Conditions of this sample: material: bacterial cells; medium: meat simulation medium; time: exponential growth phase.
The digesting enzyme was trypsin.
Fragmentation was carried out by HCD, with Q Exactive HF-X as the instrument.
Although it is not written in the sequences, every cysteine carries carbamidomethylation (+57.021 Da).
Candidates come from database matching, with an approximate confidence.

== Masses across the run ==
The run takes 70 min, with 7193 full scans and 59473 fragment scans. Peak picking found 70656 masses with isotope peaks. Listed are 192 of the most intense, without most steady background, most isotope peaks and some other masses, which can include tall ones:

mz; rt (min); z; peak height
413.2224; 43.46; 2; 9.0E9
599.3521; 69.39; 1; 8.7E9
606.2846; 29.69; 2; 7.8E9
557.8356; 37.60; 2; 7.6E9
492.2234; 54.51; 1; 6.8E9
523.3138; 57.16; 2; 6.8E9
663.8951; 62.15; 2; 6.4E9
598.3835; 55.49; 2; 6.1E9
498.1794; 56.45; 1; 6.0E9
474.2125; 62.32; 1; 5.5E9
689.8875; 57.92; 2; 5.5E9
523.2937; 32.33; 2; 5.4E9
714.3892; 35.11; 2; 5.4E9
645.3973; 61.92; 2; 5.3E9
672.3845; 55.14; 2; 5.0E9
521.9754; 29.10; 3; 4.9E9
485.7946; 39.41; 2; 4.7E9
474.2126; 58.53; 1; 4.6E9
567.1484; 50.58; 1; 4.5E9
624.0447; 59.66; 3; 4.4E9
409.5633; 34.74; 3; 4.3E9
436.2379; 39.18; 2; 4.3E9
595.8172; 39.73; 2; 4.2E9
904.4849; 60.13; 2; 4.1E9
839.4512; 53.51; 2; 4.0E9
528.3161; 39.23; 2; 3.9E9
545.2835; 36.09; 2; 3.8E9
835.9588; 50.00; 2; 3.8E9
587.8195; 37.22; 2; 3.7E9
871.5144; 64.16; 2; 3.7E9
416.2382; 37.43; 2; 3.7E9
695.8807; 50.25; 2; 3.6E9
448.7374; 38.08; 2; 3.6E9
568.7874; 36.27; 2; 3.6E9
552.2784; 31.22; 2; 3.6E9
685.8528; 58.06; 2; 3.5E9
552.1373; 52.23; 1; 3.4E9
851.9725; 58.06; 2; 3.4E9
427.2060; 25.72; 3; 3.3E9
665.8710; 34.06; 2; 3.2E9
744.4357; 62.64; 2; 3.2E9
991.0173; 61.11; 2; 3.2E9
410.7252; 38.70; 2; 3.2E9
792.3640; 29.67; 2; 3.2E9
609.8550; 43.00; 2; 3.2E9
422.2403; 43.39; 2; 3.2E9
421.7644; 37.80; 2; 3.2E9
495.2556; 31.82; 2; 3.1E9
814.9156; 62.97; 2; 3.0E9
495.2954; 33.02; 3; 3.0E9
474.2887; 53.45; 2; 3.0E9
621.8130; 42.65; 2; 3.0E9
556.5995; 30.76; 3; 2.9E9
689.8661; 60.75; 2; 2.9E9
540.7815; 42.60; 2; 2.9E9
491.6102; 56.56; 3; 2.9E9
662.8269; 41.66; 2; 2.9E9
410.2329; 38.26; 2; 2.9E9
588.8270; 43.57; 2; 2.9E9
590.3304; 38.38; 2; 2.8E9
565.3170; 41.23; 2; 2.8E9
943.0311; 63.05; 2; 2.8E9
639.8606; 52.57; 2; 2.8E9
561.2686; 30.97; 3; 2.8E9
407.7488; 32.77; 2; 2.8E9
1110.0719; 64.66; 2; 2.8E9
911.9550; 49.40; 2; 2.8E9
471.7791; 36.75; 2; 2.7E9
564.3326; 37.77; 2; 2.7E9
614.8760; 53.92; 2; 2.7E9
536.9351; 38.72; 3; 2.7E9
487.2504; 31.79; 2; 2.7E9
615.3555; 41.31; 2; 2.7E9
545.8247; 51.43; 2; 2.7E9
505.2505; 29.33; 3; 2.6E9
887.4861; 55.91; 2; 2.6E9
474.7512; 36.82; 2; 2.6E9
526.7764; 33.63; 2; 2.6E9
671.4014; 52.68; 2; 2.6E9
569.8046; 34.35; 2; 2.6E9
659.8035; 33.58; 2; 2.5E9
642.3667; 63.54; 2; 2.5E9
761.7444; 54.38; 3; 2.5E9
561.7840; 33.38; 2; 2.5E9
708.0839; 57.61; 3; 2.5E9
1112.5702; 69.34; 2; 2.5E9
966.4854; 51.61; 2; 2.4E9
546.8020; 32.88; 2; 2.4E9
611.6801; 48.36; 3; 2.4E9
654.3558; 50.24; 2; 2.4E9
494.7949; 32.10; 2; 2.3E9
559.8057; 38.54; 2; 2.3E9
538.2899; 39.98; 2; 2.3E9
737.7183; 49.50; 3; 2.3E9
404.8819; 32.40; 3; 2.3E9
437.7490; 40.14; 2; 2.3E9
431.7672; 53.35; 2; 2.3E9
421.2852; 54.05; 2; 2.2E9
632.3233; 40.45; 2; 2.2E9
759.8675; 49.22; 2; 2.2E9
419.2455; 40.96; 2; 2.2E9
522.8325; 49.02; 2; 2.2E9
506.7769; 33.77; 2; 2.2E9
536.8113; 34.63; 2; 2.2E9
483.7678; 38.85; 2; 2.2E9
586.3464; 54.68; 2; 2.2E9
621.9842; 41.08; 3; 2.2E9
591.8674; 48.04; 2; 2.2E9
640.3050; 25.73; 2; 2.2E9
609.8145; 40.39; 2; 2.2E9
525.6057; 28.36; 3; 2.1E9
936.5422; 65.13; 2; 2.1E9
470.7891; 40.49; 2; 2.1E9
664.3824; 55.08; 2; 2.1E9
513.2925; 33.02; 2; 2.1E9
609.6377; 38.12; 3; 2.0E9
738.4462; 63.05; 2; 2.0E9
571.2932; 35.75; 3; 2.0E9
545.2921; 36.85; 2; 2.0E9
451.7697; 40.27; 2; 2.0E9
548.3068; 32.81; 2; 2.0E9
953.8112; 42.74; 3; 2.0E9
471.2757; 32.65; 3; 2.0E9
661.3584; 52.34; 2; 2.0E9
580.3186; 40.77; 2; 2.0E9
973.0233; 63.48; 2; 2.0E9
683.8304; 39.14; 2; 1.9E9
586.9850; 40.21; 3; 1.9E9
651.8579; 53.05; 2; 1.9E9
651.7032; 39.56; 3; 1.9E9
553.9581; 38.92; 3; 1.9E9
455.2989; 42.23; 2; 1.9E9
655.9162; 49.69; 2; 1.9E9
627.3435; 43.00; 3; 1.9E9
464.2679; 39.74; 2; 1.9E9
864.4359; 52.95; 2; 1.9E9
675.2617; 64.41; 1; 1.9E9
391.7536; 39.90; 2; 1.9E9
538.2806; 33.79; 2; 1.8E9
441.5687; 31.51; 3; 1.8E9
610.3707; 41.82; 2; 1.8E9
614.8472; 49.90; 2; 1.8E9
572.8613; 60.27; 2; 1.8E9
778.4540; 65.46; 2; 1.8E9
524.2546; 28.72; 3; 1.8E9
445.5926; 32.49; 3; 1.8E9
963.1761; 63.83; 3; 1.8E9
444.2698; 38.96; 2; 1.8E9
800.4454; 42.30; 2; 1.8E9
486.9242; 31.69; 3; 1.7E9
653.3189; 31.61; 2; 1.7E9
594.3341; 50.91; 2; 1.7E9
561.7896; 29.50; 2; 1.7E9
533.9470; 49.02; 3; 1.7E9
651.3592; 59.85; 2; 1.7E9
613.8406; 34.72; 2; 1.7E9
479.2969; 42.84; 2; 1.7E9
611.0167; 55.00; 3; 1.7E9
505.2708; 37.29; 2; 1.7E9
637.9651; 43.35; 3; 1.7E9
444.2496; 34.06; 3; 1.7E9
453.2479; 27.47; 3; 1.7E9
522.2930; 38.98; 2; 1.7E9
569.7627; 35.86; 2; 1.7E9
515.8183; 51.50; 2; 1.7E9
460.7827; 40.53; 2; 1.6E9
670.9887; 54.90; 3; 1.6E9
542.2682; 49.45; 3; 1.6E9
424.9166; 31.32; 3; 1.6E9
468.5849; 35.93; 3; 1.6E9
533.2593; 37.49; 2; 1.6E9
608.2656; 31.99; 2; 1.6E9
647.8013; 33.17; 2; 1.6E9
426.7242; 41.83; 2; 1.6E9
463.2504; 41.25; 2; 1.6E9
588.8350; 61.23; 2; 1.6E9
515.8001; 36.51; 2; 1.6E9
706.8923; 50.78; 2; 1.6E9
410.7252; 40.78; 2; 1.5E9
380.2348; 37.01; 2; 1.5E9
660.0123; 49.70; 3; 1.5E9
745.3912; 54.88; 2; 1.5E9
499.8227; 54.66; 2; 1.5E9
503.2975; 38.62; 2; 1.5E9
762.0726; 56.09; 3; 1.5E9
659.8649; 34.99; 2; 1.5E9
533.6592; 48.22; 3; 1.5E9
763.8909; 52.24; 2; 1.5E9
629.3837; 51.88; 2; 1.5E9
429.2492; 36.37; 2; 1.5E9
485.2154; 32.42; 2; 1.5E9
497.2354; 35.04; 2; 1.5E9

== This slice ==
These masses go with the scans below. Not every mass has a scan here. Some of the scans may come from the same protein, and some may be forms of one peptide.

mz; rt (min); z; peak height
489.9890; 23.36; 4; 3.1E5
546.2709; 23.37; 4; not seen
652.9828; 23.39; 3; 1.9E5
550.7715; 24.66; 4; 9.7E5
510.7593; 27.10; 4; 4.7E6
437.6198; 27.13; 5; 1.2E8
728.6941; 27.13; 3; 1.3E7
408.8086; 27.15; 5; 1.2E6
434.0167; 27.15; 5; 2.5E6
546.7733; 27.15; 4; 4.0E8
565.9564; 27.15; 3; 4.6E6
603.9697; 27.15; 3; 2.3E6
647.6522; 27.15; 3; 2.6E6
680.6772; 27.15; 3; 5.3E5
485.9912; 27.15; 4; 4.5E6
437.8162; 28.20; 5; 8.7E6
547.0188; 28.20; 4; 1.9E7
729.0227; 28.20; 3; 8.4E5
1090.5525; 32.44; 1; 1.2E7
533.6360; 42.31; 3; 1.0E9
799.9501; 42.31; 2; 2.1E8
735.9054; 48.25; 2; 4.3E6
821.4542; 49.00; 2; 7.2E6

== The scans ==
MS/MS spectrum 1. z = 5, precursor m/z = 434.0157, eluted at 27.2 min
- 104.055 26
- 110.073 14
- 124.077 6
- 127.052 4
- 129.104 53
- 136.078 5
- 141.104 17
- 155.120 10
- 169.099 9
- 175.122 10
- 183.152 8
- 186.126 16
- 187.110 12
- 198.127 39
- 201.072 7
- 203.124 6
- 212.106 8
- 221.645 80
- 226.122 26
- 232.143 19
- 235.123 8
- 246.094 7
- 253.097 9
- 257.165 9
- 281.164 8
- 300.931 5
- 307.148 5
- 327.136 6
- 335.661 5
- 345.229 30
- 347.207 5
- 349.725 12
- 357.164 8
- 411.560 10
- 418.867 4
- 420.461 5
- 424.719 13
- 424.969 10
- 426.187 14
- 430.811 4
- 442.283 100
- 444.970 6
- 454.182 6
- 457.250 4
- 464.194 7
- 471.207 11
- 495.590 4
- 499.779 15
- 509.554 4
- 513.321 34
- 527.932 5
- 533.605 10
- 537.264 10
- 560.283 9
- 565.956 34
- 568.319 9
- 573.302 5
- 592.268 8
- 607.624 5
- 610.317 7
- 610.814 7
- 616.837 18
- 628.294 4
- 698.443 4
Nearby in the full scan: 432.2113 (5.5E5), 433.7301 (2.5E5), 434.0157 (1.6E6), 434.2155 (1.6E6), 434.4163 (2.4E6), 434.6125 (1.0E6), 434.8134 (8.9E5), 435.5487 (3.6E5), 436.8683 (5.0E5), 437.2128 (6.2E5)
Annotated peaks:
- 442.28: y(4)+
- 221.65: y(4)++
- 198.13: a(3)+
- 513.32: y(5)+
- 565.96: y(17)+++
- 345.23: y(3)+
- 226.12: b(3)+
- 104.06: imm M
- 232.14: y(2)+
- 616.84: y(13)++
- 141.10: int S(-h2o)V-CO
- 186.13: int GK
- 499.78: y(11)++
- 110.07: imm H
- 349.73: y(7)++
- 471.21: b(5)+
- 411.56: y(13)+++
- 533.61: y(16)+++
- 175.12: y(1)+
- 257.17: y(5)++
- 253.10: int DH
- 169.10: int S(-h2o)V
- 235.12: int HP
- 357.16: b(4)+
- 212.11: int NP
- 464.19: int PNDH
- 246.09: int MN
- 454.18: b(5)-NH3+
- 327.14: int PND
- 698.44: y(7)+
- 495.59: y(15)+++
- 457.25: y(14)+++
- 127.05: b(2)+
Matches:
#1 GS(-h2o)VMNPNDHPHGGGEGKAPIGR | fair
#2 GSVMNPND(-h2o)HPHGGGEGKAPIGR | speculative
Source protein: Large ribosomal subunit protein uL2 (rplB, A0A2R7ZTP0)

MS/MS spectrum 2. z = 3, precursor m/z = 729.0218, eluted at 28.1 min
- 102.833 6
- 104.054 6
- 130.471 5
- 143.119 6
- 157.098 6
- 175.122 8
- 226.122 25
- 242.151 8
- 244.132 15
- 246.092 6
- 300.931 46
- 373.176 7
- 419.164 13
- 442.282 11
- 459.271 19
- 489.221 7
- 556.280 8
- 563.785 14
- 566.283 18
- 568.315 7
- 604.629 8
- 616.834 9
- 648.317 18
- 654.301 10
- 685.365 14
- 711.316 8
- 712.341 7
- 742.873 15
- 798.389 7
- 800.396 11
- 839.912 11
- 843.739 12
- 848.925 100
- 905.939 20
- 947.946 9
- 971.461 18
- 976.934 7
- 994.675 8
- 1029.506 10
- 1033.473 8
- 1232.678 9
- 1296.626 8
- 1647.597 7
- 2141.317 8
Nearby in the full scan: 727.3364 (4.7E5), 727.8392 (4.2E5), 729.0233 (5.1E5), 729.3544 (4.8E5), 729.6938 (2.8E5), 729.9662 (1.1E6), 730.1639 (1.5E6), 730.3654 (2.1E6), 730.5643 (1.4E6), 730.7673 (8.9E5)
Annotated peaks:
- 848.93: y(17)++
- 226.12: b(3)-H2O+
- 905.94: y(18)++
- 971.46: y(19)++
- 742.87: y(15)++
- 244.13: b(3)+
- 685.37: y(14)++
- 839.91: y(17)-H2O++
- 800.40: y(16)++
- 442.28: y(4)+
- 616.83: y(13)++
- 1232.68: y(13)+
- 175.12: y(1)+
- 568.32: y(12)++
- 489.22: b(5)+
- 246.09: int MN
- 104.05: imm M
Matches:
#1 GSVMNPN(deam)DHPHGGGEGKAPIGR | good
Source protein: Large ribosomal subunit protein uL2 (rplB, A0A2R7ZTP0)

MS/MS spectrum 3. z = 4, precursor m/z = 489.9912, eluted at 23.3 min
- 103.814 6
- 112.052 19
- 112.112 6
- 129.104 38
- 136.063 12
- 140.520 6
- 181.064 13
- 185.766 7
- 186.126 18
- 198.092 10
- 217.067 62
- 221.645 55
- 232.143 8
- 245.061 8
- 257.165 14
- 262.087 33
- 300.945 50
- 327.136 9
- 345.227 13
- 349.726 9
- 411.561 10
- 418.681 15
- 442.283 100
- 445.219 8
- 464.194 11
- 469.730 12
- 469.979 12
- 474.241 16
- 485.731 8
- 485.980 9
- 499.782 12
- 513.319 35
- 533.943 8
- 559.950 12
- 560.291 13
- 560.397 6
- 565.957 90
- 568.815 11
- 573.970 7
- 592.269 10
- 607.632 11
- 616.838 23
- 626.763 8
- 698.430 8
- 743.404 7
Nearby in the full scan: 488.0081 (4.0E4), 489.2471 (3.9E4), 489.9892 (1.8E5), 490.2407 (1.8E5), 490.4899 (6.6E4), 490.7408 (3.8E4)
Annotated peaks:
- 442.28: y(4)+
- 565.96: y(17)+++
- 221.65: y(4)++
- 513.32: y(5)+
- 262.09: b(2)+
- 616.84: y(13)++
- 186.13: int GK
- 257.17: y(5)++
- 345.23: y(3)+
- 499.78: y(11)++
- 464.19: int PNDH
- 198.09: b(2)-CH4SO+
- 411.56: y(13)+++
- 485.98: parent-NH3++++ M+1
- 349.73: y(7)++
- 327.14: int PND
- 232.14: y(2)+
- 698.43: y(7)+
- 485.73: parent-NH3++++
- 245.06: b(2)-NH3+
Matches:
#1 M(ox)NPNDHPHGGGEGKAPIGR | good
Source protein: Large ribosomal subunit protein uL2 (rplB, A0A2R7ZTP0)

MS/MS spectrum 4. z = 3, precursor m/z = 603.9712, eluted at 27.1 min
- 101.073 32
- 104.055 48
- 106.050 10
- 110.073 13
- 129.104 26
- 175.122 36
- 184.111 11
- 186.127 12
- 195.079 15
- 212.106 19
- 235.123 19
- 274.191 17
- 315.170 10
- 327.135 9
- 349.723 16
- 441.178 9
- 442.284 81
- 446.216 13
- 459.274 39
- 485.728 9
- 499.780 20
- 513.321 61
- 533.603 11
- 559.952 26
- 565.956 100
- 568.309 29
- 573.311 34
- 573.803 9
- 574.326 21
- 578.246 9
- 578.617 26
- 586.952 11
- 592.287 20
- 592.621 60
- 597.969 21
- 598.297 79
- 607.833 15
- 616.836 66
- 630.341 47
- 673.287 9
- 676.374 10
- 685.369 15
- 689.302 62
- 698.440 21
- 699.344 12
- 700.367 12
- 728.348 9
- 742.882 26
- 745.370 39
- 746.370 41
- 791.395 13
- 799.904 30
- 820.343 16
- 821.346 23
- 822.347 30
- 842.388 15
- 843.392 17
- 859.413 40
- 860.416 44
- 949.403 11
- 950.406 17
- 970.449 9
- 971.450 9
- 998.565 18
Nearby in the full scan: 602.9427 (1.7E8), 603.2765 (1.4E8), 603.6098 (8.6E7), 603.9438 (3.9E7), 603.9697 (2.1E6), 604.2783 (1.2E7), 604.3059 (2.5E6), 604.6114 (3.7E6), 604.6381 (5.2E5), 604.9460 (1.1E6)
Against scan 3, the neutral mass is about 147.04 Da lighter. Shared peaks include scan 3's y(4)+, y(5)+, y(7)+, y(7)++, y(11)++, y(13)++ and y(17)+++.
Annotated peaks:
- 565.96: y(17)+++
- 442.28: y(4)+
- 598.30: parent-NH3+++
- 616.84: y(13)++
- 513.32: y(5)+
- 175.12: y(1)+
- 799.90: y(16)++
- 568.31: y(12)++
- 742.88: y(15)++
- 698.44: y(7)+
- 597.97: parent-H2O+++
- 499.78: y(11)++
- 212.11: b(2)+
- 349.72: y(7)++
- 195.08: b(2)-NH3+
- 685.37: y(14)++
- 607.83: y(13)-H2O++
- 791.40: y(16)-NH3++
- 110.07: imm H
- 533.60: y(16)+++
- 184.11: a(2)+
- 315.17: int EGK
- 441.18: b(4)+
- 578.25: b(5)+
- 327.14: int PND
Matches:
#1 NPNDHPHGGGEGKAPIGR | firm
Source protein: Large ribosomal subunit protein uL2 (rplB, A0A2R7ZTP0)

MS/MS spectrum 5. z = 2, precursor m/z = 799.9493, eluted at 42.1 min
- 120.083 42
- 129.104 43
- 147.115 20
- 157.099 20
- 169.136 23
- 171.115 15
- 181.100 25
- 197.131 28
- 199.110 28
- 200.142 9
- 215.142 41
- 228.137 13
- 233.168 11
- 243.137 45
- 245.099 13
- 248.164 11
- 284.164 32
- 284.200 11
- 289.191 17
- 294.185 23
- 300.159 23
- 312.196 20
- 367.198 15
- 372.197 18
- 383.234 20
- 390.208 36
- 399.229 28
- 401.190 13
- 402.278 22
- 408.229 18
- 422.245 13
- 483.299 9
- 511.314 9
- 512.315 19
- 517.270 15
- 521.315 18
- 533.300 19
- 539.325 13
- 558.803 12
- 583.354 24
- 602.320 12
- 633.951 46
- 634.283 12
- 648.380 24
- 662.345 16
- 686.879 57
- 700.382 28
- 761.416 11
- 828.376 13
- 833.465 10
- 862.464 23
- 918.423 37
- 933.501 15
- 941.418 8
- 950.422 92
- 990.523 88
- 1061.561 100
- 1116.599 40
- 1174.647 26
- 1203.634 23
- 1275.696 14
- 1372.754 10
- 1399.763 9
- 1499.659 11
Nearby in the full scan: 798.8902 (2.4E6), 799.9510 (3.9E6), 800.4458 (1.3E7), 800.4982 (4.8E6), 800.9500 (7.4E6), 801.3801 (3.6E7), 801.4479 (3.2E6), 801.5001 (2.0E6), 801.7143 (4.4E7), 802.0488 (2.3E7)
Annotated peaks:
- 129.10: y(1)-H2O+
- 1116.60: y(10)+
- 700.38: y(13)++
- 648.38: y(6)+
- 1203.63: y(11)+
- 147.12: y(1)+
- 933.50: b(9)-H2O+
- 602.32: y(11)++
- 558.80: y(10)++
- 833.47: y(8)+
- 483.30: b(5)+
- 200.14: b(2)+
- 1399.76: y(13)+
Matches:
#1 KAPVSPWGQPALGYK | good
Source protein: Large ribosomal subunit protein uL2 (rplB, A0A2R7ZTP0)
Probable co-eluting peptide: VGAPTIAGATVEGTVEK (2+, m/z 800.44): b(2)+ 157.10, b(3)+ 228.14, y(5)+ 533.30, b(6)+ 539.33, y(6)+ 662.35, y(7)+ 761.42, y(8)+ 862.46, y(10)+ 990.52, y(11)+ 1061.56, y(12)+ 1174.65, y(13)+ 1275.70, y(14)+ 1372.75

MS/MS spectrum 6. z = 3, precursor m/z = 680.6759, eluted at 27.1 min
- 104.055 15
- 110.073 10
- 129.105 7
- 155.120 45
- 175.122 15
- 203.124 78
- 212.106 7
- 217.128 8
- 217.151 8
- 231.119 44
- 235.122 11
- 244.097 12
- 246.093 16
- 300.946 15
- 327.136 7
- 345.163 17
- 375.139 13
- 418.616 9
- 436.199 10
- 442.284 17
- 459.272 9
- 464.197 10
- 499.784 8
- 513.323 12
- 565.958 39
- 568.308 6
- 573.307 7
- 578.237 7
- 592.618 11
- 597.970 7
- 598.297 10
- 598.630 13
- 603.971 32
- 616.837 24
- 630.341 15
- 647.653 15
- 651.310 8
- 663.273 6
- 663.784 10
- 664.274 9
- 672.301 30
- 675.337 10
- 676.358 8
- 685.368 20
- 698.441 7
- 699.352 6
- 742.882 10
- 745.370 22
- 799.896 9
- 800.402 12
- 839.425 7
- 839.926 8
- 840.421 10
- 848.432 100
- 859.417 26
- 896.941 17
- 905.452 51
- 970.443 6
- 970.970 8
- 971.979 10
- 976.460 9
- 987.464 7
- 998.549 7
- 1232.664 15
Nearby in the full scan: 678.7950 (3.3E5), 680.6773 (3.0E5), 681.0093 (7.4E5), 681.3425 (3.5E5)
Against scan 4, this peptide measures about 230.11 Da heavier. The two peak together, so the shorter may have broken off the longer in the ion source. The peaks in common include scan 4's y(7)+, y(11)++, y(12)++, y(13)++, y(14)++, y(15)++, y(16)++ and y(17)+++.
Annotated peaks:
- 848.43: y(17)++
- 203.12: a(2)+
- 905.45: y(18)++
- 231.12: b(2)+
- 565.96: y(17)+++
- 603.97: y(18)+++
- 616.84: y(13)++
- 685.37: y(14)++
- 345.16: b(3)+
- 896.94: y(18)-NH3++
- 442.28: y(4)+
- 246.09: int MN
- 1232.66: y(13)+
- 175.12: y(1)+
- 104.06: imm M
- 647.65: y(19)+++
- 800.40: y(16)++ M+1
- 513.32: y(5)+
- 244.10: int GGE
- 235.12: int HP
- 110.07: imm H
- 742.88: y(15)++
- 840.42: y(17)-NH3++ M+1
- 464.20: int PNDH
- 799.90: y(16)++
- 970.97: y(19)++
- 839.93: y(17)-NH3++
- 499.78: y(11)++
- 676.36: y(14)-H2O++
- 212.11: int NP
- 998.55: y(11)+
- 327.14: int PND
- 698.44: y(7)+
- 839.43: y(17)-H2O++
- 568.31: y(12)++
- 663.27: b(13)-NH3++
Matches:
#1 VMNPNDHPHGGGEGKAPIGR | firm
Source protein: Large ribosomal subunit protein uL2 (rplB, A0A2R7ZTP0)

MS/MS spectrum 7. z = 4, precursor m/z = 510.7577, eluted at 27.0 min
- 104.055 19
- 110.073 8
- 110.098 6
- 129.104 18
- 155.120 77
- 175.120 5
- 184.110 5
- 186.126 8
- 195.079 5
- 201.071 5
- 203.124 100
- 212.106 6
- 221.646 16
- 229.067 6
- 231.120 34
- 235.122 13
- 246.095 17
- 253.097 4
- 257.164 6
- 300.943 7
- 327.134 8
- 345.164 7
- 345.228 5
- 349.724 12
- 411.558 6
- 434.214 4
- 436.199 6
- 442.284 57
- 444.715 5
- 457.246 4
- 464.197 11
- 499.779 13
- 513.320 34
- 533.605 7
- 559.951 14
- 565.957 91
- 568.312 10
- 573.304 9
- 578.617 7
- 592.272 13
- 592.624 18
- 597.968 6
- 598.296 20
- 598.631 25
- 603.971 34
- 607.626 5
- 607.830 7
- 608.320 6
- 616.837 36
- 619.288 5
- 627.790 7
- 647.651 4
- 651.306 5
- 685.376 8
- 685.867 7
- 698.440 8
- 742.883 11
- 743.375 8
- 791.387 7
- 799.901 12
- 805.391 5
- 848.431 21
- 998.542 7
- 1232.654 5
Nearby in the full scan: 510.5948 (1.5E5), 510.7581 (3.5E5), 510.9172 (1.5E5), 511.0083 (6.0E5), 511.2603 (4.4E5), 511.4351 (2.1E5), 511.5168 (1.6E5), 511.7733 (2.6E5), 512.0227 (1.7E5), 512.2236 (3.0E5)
Same neutral mass as scan 6, in a different charge state and at about the same time. The peaks in common include that scan's y(13)++, y(14)++, y(15)++, y(16)++, y(17)++, y(17)+++, y(18)+++ and y(19)+++.
Annotated peaks:
- 203.12: a(2)+
- 565.96: y(17)+++
- 442.28: y(4)+
- 616.84: y(13)++
- 603.97: y(18)+++
- 231.12: b(2)+
- 513.32: y(5)+
- 848.43: y(17)++
- 104.06: imm M
- 246.10: int MN
- 221.65: y(4)++
- 235.12: int HP
- 499.78: y(11)++
- 799.90: y(16)++
- 349.72: y(7)++
- 742.88: y(15)++
- 464.20: int PNDH
- 568.31: y(12)++
- 685.38: y(14)++
- 698.44: y(7)+
- 327.13: int PND
- 110.07: imm H
- 186.13: int GK
- 345.16: b(3)+
- 998.54: y(11)+
- 533.61: y(16)+++
- 791.39: y(16)-NH3++
- 607.83: y(13)-H2O++
- 212.11: int NP
- 608.32: y(13)-NH3++
- 257.16: y(5)++
- 411.56: y(13)+++
- 175.12: y(1)+
- 1232.65: y(13)+
- 345.23: y(3)+
- 184.11: int NP-CO
- 647.65: y(19)+++
- 457.25: y(14)+++
- 253.10: int DH
Matches:
#1 VMNPNDHPHGGGEGKAPIGR | firm
Source protein: Large ribosomal subunit protein uL2 (rplB, A0A2R7ZTP0)

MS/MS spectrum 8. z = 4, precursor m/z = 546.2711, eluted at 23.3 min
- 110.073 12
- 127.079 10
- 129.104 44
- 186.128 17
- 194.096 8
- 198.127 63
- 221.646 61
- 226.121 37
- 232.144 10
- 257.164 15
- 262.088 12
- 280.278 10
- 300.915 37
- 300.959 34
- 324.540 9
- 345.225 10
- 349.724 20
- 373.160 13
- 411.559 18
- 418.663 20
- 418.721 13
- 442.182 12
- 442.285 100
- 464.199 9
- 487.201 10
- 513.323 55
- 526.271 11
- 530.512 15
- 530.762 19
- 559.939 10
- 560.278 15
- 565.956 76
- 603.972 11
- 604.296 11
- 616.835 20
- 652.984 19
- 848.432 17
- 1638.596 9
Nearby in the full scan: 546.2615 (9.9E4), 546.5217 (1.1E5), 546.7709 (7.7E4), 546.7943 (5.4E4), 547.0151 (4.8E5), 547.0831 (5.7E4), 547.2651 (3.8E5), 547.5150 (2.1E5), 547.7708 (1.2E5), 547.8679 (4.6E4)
Annotated peaks:
- 442.29: y(4)+
- 565.96: y(17)+++
- 198.13: a(3)+
- 221.65: y(4)++
- 513.32: y(5)+
- 226.12: b(3)+
- 349.72: y(7)++
- 616.84: y(13)++
- 652.98: y(19)+++
- 411.56: y(13)+++
- 848.43: y(17)++
- 186.13: int GK
- 257.16: y(5)++
- 373.16: b(4)+
- 110.07: imm H
- 262.09: int M(ox)N
- 603.97: y(18)+++
- 232.14: y(2)+
- 487.20: b(5)+
Matches:
#1 GS(-h2o)VM(ox)NPNDHPHGGGEGKAPIGR | speculative
Source protein: Large ribosomal subunit protein uL2 (rplB, A0A2R7ZTP0), if the peptide is right

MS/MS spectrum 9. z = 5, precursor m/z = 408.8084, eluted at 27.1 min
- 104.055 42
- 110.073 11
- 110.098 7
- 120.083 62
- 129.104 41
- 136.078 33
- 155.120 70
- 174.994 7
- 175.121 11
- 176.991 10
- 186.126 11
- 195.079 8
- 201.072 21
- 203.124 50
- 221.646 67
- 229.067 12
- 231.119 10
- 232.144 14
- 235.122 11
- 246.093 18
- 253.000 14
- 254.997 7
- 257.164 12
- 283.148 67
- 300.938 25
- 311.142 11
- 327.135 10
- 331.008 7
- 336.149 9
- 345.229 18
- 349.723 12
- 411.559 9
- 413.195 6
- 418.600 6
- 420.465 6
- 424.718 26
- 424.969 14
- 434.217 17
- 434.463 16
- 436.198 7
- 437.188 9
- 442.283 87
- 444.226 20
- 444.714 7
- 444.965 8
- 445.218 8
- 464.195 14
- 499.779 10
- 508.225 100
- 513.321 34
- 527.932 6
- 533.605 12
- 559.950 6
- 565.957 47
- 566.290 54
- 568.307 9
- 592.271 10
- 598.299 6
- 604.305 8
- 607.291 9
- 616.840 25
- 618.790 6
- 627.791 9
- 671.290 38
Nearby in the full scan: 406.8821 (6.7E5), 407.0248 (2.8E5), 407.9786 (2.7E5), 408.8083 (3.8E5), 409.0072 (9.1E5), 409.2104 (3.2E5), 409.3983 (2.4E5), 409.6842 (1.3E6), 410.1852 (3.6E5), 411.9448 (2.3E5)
The same neutral mass as scan 6, at another charge and at about the same time. Recurring here: scan 6's b(2)+, y(1)+, y(4)+, y(5)+, y(11)++, y(12)++, y(13)++ and y(17)+++.
Annotated peaks:
- 442.28: y(4)+
- 221.65: y(4)++
- 566.29: y(17)+++ M+1
- 203.12: a(2)+
- 565.96: y(17)+++
- 104.06: imm M
- 671.29: b(6)+
- 513.32: y(5)+
- 616.84: y(13)++
- 345.23: y(3)+
- 232.14: y(2)+
- 464.20: int PNDH
- 533.61: y(16)+++
- 349.72: y(7)++
- 257.16: y(5)++
- 175.12: y(1)+
- 110.07: imm H
- 499.78: y(11)++
- 327.14: int PND
- 231.12: b(2)+
- 568.31: y(12)++
- 411.56: y(13)+++
Matches:
#1 VMNPNDHPHGGGEGKAPIGR | firm
Source protein: Large ribosomal subunit protein uL2 (rplB, A0A2R7ZTP0)

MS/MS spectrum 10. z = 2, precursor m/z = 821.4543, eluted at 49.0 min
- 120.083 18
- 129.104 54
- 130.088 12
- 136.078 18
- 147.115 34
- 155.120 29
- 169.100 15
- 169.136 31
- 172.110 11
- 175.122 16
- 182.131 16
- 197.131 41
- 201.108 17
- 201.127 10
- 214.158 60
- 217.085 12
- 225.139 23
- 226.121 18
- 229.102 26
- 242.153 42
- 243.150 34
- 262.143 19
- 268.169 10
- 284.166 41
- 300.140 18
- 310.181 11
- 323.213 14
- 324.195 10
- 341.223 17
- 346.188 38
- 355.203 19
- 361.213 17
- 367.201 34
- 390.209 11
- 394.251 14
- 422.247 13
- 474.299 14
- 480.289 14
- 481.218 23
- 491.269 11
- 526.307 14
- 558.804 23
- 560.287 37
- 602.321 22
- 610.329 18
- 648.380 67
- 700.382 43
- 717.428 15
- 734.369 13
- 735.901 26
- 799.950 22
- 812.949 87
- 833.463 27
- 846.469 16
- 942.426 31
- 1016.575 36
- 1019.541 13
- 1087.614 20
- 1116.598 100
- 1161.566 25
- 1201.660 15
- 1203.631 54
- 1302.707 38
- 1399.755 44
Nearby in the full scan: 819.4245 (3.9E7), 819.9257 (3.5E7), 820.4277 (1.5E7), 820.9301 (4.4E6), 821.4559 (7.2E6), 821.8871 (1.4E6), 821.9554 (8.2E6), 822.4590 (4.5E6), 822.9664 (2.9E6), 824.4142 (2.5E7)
Against scan 5, the neutral mass is about 43.01 Da heavier. Recurring here: scan 5's y(6)+, y(8)+, y(10)+, y(10)++, y(11)+, y(11)++, y(13)+ and y(13)++. Moved by the same mass: scan 5's b(2)+ to 243.15, b(5)+ to 526.31.
Annotated peaks:
- 1116.60: y(10)+
- 648.38: y(6)+
- 1203.63: y(11)+
- 129.10: y(1)-H2O+
- 1399.76: y(13)+
- 700.38: y(13)++
- 242.15: int ALG
- 284.17: int PVS
- 1302.71: y(12)+
- 367.20: y(3)+
- 243.15: b(2)+
- 147.12: y(1)+
- 833.46: y(8)+
- 735.90: y(14)++
- 558.80: y(10)++
- 225.14: b(2)-H2O+
- 602.32: y(11)++
- 355.20: int APVS
- 226.12: b(2)-NH3+
- 136.08: imm Y
- 480.29: y(4)+
- 526.31: b(5)+
- 1019.54: y(9)+
- 422.25: b(4)-NH3+
- 130.09: y(1)-NH3+
- 310.18: y(2)+
- 172.11: b(1)+
- 268.17: int APV
Matches:
#1 (carb)-KAPVSPWGQPALGYK | good
Source protein: Large ribosomal subunit protein uL2 (rplB, A0A2R7ZTP0)

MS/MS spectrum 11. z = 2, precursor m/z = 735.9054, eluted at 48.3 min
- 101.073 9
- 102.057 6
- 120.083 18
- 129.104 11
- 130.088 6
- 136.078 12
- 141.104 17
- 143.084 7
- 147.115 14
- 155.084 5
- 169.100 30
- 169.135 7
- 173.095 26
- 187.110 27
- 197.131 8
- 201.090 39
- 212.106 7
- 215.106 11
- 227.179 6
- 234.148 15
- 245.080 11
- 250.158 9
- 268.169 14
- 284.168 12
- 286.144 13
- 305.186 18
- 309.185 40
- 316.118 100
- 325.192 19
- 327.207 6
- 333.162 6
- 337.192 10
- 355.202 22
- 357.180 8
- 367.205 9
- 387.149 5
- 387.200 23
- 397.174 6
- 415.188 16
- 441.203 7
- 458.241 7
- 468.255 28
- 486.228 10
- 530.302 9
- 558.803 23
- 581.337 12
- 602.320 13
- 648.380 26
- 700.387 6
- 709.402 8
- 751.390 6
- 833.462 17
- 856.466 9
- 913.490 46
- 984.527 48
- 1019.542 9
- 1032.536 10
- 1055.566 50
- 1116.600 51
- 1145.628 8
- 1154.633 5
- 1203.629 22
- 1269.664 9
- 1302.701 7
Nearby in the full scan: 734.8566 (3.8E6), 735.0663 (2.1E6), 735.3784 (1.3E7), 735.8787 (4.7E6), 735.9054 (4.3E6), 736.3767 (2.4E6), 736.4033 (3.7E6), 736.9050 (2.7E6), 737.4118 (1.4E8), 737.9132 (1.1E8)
Compared with scan 5, this peptide measures about 128.09 Da lighter. Recurring here: scan 5's y(1)+, y(6)+, y(8)+, y(10)+, y(10)++, y(11)+, y(11)++ and y(13)++. Shifted by that mass: scan 5's b(5)+ to 355.20 (b(4)+ here).
Annotated peaks:
- 1116.60: y(10)+
- 169.10: b(2)+
- 648.38: y(6)+
- 558.80: y(10)++
- 355.20: b(4)+
- 1203.63: y(11)+
- 141.10: a(2)+
- 833.46: y(8)+
- 268.17: b(3)+
- 147.12: y(1)+
- 602.32: y(11)++
- 136.08: imm Y
- 129.10: y(1)-H2O+
- 337.19: b(4)-H2O+
- 1019.54: y(9)+
- 101.07: imm Q
- 367.21: y(3)+
- 250.16: b(3)-H2O+
- 1302.70: y(12)+
- 700.39: y(13)++
- 130.09: y(1)-NH3+
- 327.21: a(4)+
Matches:
#1 APVSPWGQPALGYK | good
Source protein: Large ribosomal subunit protein uL2 (rplB, A0A2R7ZTP0)
Probable co-eluting peptide: AEDVAAGFQIYASK (2+, m/z 735.38): b(2)+ 201.09, y(2)+ 234.15, y(3)+ 305.19, b(3)+ 316.12, b(4)+ 415.19, y(4)+ 468.26, b(5)+ 486.23, y(5)+ 581.34, y(6)+ 709.40, y(7)+ 856.47, y(8)+ 913.49, y(9)+ 984.53, y(10)+ 1055.57, y(11)+ 1154.63, y(12)+ 1269.66

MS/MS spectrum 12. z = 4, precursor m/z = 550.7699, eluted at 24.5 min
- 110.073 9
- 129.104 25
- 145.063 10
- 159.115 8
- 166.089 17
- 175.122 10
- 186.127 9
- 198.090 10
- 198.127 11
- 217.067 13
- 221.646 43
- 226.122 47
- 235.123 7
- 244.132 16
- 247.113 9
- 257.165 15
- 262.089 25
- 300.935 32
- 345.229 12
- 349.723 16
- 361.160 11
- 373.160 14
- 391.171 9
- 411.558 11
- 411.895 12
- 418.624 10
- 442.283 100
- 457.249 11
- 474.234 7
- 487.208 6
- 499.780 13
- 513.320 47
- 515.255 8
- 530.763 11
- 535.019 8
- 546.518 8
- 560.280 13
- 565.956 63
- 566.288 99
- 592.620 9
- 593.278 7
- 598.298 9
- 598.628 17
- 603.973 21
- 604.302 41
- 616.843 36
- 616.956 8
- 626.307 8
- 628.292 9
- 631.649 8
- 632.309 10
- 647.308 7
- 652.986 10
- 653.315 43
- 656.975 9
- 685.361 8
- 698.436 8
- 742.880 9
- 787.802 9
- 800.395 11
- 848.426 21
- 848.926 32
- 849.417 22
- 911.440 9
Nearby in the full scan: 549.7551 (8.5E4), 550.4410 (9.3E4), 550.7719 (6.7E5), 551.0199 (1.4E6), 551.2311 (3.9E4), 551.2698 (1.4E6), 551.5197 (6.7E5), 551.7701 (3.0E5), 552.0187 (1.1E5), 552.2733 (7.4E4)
Compared with scan 3, the neutral mass is about 243.11 Da heavier. Shared peaks include scan 3's y(5)+, y(5)++, y(7)+, y(7)++, y(11)++, y(13)++, y(13)+++ and y(17)+++.
Annotated peaks:
- 442.28: y(4)+
- 566.29: y(17)+++ M+1
- 565.96: y(17)+++
- 513.32: y(5)+
- 226.12: b(3)-H2O+
- 221.65: y(4)++
- 604.30: y(18)+++ M+1
- 616.84: y(13)++
- 848.93: y(17)++ M+1
- 262.09: int M(ox)N
- 603.97: y(18)+++
- 848.43: y(17)++
- 349.72: y(7)++
- 244.13: b(3)+
- 257.17: y(5)++
- 373.16: b(4)-H2O+
- 499.78: y(11)++
- 411.90: y(13)+++ M+1
- 345.23: y(3)+
- 411.56: y(13)+++
- 361.16: int VM(ox)N
- 457.25: y(14)+++
- 652.99: y(19)+++
- 145.06: b(2)+
- 175.12: y(1)+
- 247.11: int VM(ox)
- 186.13: int GK
- 391.17: b(4)+
- 742.88: y(15)++
- 656.98: b(20)+++
- 110.07: imm H
- 685.36: y(14)++
- 546.52: parent-NH3++++
- 698.44: y(7)+
- 235.12: int HP
- 487.21: b(5)-H2O+
Matches:
#1 GSVM(ox)NPNDHPHGGGEGKAPIGR | firm
Source protein: Large ribosomal subunit protein uL2 (rplB, A0A2R7ZTP0)

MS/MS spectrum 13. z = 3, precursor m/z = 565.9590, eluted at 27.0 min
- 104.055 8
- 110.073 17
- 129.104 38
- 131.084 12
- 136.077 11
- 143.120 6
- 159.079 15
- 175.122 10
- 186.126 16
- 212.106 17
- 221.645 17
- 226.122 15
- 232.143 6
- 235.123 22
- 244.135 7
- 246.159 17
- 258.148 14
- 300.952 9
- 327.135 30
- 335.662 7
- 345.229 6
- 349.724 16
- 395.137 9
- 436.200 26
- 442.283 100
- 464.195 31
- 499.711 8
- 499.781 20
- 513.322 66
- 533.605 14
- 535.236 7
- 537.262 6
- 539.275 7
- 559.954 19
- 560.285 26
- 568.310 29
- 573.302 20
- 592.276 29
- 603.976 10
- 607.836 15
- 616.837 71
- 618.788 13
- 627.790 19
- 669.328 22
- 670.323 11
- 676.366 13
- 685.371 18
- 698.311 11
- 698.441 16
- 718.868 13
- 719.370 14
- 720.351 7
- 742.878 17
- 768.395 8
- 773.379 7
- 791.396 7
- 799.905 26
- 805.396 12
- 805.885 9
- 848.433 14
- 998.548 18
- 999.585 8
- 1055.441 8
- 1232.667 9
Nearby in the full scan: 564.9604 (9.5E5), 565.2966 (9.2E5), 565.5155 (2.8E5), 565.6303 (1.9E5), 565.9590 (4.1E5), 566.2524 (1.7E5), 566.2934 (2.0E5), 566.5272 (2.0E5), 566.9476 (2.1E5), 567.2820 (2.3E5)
Compared with scan 4, the neutral mass is about 114.04 Da lighter. The two peak together, so the shorter may have broken off the longer in the ion source. Recurring here: that scan's y(7)++, y(11)++, y(12)++, y(13)++, y(14)++, y(15)++, y(16)++ and y(16)+++. Moved by the same mass: that scan's b(4)+ to 327.14 (b(3)+ here).
Annotated peaks:
- 442.28: y(4)+
- 616.84: y(13)++
- 513.32: y(5)+
- 464.20: b(4)+
- 327.14: b(3)+
- 592.28: b(12)++
- 568.31: y(12)++
- 560.29: parent-NH3+++
- 436.20: a(4)+
- 799.91: y(16)++
- 235.12: int HP
- 499.78: y(11)++
- 627.79: b(13)++
- 559.95: parent-H2O+++
- 685.37: y(14)++
- 998.55: y(11)+
- 742.88: y(15)++
- 212.11: b(2)+
- 110.07: imm H
- 221.65: y(4)++
- 349.72: y(7)++
- 698.44: y(7)+
- 186.13: int GK
- 607.84: y(13)-H2O++
- 533.61: y(16)+++
- 848.43: parent++
- 676.37: y(14)-H2O++
- 618.79: b(13)-H2O++
- 698.31: b(6)+
- 175.12: y(1)+
- 1232.67: y(13)+
- 1055.44: b(11)+
- 499.71: b(10)++
- 791.40: y(16)-NH3++
- 535.24: int PHGGGE
- 345.23: y(3)+
- 232.14: y(2)+
Matches:
#1 PNDHPHGGGEGKAPIGR | firm
Source protein: Large ribosomal subunit protein uL2 (rplB, A0A2R7ZTP0)

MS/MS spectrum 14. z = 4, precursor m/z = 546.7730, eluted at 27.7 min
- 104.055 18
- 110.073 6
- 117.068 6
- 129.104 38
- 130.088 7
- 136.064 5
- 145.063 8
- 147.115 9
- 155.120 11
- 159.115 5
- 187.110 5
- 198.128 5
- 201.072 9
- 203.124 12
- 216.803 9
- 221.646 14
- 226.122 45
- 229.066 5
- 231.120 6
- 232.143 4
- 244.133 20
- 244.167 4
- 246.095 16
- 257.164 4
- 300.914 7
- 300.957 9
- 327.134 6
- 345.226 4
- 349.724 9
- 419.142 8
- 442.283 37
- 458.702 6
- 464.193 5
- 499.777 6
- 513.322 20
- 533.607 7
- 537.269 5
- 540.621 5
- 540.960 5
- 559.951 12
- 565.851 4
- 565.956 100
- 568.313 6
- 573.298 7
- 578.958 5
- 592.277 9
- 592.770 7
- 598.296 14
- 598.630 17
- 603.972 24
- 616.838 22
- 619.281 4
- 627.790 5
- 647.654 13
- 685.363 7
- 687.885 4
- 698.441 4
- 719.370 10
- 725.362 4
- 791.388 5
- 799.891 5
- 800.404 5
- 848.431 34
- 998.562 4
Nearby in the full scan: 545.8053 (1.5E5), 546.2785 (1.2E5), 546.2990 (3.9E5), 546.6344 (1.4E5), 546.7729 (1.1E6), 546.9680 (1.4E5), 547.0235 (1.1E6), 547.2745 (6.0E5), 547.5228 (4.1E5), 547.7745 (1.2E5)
Against scan 2, the neutral mass is about 0.98 Da lighter. Recurring here: scan 2's b(3)+, y(4)+, y(12)++, y(13)++ and y(14)++. Shifted by that mass, divided by the ion's charge: scan 2's y(17)++ to 848.43.
Annotated peaks:
- 565.96: y(17)+++
- 226.12: b(3)-H2O+
- 442.28: y(4)+
- 848.43: y(17)++
- 603.97: y(18)+++
- 616.84: y(13)++
- 513.32: y(5)+
- 244.13: b(3)+
- 104.06: imm M
- 246.10: int MN
- 221.65: y(4)++
- 647.65: y(19)+++
- 203.12: int VM-CO
- 349.72: y(7)++
- 145.06: b(2)+
- 533.61: y(16)+++
- 685.36: y(14)++
- 499.78: y(11)++
- 110.07: imm H
- 568.31: y(12)++
- 327.13: int PND
- 117.07: a(2)+
- 231.12: int VM
- 464.19: int PNDH
- 159.12: int SV-CO
- 187.11: int SV
- 791.39: y(16)-NH3++
- 345.23: y(3)+
- 257.16: y(5)++
- 232.14: y(2)+
- 698.44: y(7)+
Matches:
#1 GSVMNPNDHPHGGGEGKAPIGR | firm
Source protein: Large ribosomal subunit protein uL2 (rplB, A0A2R7ZTP0)

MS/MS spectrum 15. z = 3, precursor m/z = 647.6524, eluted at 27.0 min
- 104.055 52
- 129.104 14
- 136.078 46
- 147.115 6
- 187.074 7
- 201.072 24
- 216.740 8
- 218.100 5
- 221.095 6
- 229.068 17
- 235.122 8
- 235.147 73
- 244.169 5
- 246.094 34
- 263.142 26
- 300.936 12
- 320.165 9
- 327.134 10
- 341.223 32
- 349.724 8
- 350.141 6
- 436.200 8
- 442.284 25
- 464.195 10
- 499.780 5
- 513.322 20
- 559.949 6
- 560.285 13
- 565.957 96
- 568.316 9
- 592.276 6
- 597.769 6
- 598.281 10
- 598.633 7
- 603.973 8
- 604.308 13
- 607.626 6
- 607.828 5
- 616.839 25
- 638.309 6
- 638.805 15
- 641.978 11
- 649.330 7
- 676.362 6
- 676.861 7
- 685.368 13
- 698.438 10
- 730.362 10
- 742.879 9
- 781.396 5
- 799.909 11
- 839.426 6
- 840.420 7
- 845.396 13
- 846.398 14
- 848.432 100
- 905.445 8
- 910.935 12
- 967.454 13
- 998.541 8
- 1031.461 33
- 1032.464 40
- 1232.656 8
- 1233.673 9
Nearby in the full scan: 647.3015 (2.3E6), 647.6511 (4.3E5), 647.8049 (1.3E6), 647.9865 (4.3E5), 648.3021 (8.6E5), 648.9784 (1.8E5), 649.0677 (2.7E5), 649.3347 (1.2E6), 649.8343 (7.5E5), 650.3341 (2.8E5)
Compared with scan 3, the neutral mass is about 16.00 Da lighter. The peaks in common include scan 3's y(4)+, y(5)+, y(7)+, y(7)++, y(11)++, y(13)++ and y(17)+++. Moved by the same mass: scan 3's b(2)+ to 246.09.
Annotated peaks:
- 848.43: y(17)++
- 565.96: y(17)+++
- 104.06: imm M
- 246.09: b(2)+
- 442.28: y(4)+
- 616.84: y(13)++
- 513.32: y(5)+
- 229.07: b(2)-NH3+
- 846.40: b(17)-H2O++
- 604.31: y(18)+++ M+1
- 685.37: y(14)++
- 641.98: parent-NH3+++
- 799.91: y(16)++
- 327.13: int PND
- 464.20: int PNDH
- 698.44: y(7)+
- 568.32: y(12)++
- 742.88: y(15)++
- 1232.66: y(13)+
- 905.45: y(18)++
- 349.72: y(7)++
- 603.97: y(18)+++
- 676.86: y(14)-NH3++
- 676.36: y(14)-H2O++
- 839.43: y(17)-H2O++
- 499.78: y(11)++
- 607.83: y(13)-H2O++
- 218.10: a(2)+
Matches:
#1 MNPNDHPHGGGEGKAPIGR | firm
Source protein: Large ribosomal subunit protein uL2 (rplB, A0A2R7ZTP0)

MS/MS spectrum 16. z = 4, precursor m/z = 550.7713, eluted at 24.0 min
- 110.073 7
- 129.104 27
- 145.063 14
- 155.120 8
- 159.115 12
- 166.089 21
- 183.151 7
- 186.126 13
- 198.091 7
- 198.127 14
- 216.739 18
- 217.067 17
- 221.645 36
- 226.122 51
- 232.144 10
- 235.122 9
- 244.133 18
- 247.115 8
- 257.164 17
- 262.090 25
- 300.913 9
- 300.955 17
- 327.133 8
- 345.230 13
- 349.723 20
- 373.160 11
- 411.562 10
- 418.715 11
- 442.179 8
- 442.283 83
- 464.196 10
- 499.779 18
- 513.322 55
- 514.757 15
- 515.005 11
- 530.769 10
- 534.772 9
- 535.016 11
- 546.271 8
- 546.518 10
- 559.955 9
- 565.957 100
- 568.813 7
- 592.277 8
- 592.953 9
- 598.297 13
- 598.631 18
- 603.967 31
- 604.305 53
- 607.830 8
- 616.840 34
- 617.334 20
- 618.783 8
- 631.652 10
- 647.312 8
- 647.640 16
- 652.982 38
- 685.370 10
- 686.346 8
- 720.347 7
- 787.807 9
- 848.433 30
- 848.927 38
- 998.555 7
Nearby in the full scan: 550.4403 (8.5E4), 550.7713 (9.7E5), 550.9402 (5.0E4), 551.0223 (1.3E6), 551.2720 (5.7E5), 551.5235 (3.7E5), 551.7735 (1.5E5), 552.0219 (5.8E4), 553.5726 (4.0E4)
Same precursor as scan 12 and at about the same time. Shared peaks include that scan's y(11)++, y(13)++, y(13)+++, y(14)++, y(17)++, y(17)+++, y(18)+++ and y(19)+++.
Annotated peaks:
- 565.96: y(17)+++
- 442.28: y(4)+
- 513.32: y(5)+
- 604.31: y(18)+++ M+1
- 226.12: b(3)-H2O+
- 848.93: y(17)++ M+1
- 652.98: y(19)+++
- 221.65: y(4)++
- 616.84: y(13)++
- 603.97: y(18)+++
- 848.43: y(17)++
- 262.09: int M(ox)N
- 349.72: y(7)++
- 499.78: y(11)++
- 244.13: b(3)+
- 257.16: y(5)++
- 514.76: y(20)++++
- 145.06: b(2)+
- 186.13: int GK
- 345.23: y(3)+
- 373.16: b(4)-H2O+
- 515.01: y(20)++++ M+1
- 411.56: y(13)+++
- 685.37: y(14)++
- 464.20: int PNDH
- 546.52: parent-NH3++++
- 232.14: y(2)+
- 235.12: int HP
- 534.77: parent-CH4SO++++
- 546.27: parent-H2O++++
- 607.83: y(13)-H2O++
- 247.12: int VM(ox)
- 327.13: int PND
- 998.56: y(11)+
- 110.07: imm H
Matches:
#1 GSVM(ox)NPNDHPHGGGEGKAPIGR | firm
Source protein: Large ribosomal subunit protein uL2 (rplB, A0A2R7ZTP0)

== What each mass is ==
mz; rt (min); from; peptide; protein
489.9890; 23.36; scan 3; M(ox)NPNDHPHGGGEGKAPIGR; rplB
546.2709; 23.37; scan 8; GS(-h2o)VM(ox)NPNDHPHGGGEGKAPIGR (only a guess); rplB, if the peptide is right
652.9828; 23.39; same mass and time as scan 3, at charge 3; M(ox)NPNDHPHGGGEGKAPIGR; rplB
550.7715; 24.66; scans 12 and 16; GSVM(ox)NPNDHPHGGGEGKAPIGR; rplB
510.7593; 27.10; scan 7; VMNPNDHPHGGGEGKAPIGR; rplB
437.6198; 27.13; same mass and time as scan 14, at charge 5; GSVMNPNDHPHGGGEGKAPIGR; rplB
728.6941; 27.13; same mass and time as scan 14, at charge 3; GSVMNPNDHPHGGGEGKAPIGR; rplB
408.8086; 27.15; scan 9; VMNPNDHPHGGGEGKAPIGR; rplB
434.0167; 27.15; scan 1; GS(-h2o)VMNPNDHPHGGGEGKAPIGR (site uncertain); rplB
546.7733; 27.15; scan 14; GSVMNPNDHPHGGGEGKAPIGR; rplB
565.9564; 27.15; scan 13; PNDHPHGGGEGKAPIGR; rplB
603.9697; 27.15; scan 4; NPNDHPHGGGEGKAPIGR; rplB
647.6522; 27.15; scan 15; MNPNDHPHGGGEGKAPIGR; rplB
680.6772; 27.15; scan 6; VMNPNDHPHGGGEGKAPIGR; rplB
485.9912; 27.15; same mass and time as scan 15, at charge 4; MNPNDHPHGGGEGKAPIGR; rplB
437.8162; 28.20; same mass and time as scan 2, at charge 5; GSVMNPN(deam)DHPHGGGEGKAPIGR; rplB
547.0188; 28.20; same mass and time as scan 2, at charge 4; GSVMNPN(deam)DHPHGGGEGKAPIGR; rplB
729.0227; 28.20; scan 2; GSVMNPN(deam)DHPHGGGEGKAPIGR; rplB
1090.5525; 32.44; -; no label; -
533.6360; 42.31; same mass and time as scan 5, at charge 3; KAPVSPWGQPALGYK; rplB
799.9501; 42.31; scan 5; KAPVSPWGQPALGYK; rplB
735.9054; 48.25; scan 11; APVSPWGQPALGYK; rplB
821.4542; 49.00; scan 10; (carb)-KAPVSPWGQPALGYK; rplB

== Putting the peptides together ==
- Scans 1, 2, 3, 4, 5, 6, 7, 9, 10, 11, 12, 13, 14, 15 and 16: 7 peptides of Large ribosomal subunit protein uL2 (rplB, A0A2R7ZTP0). These scans cover residues 222-258 of its 277 residues. Scan 8 may belong here too.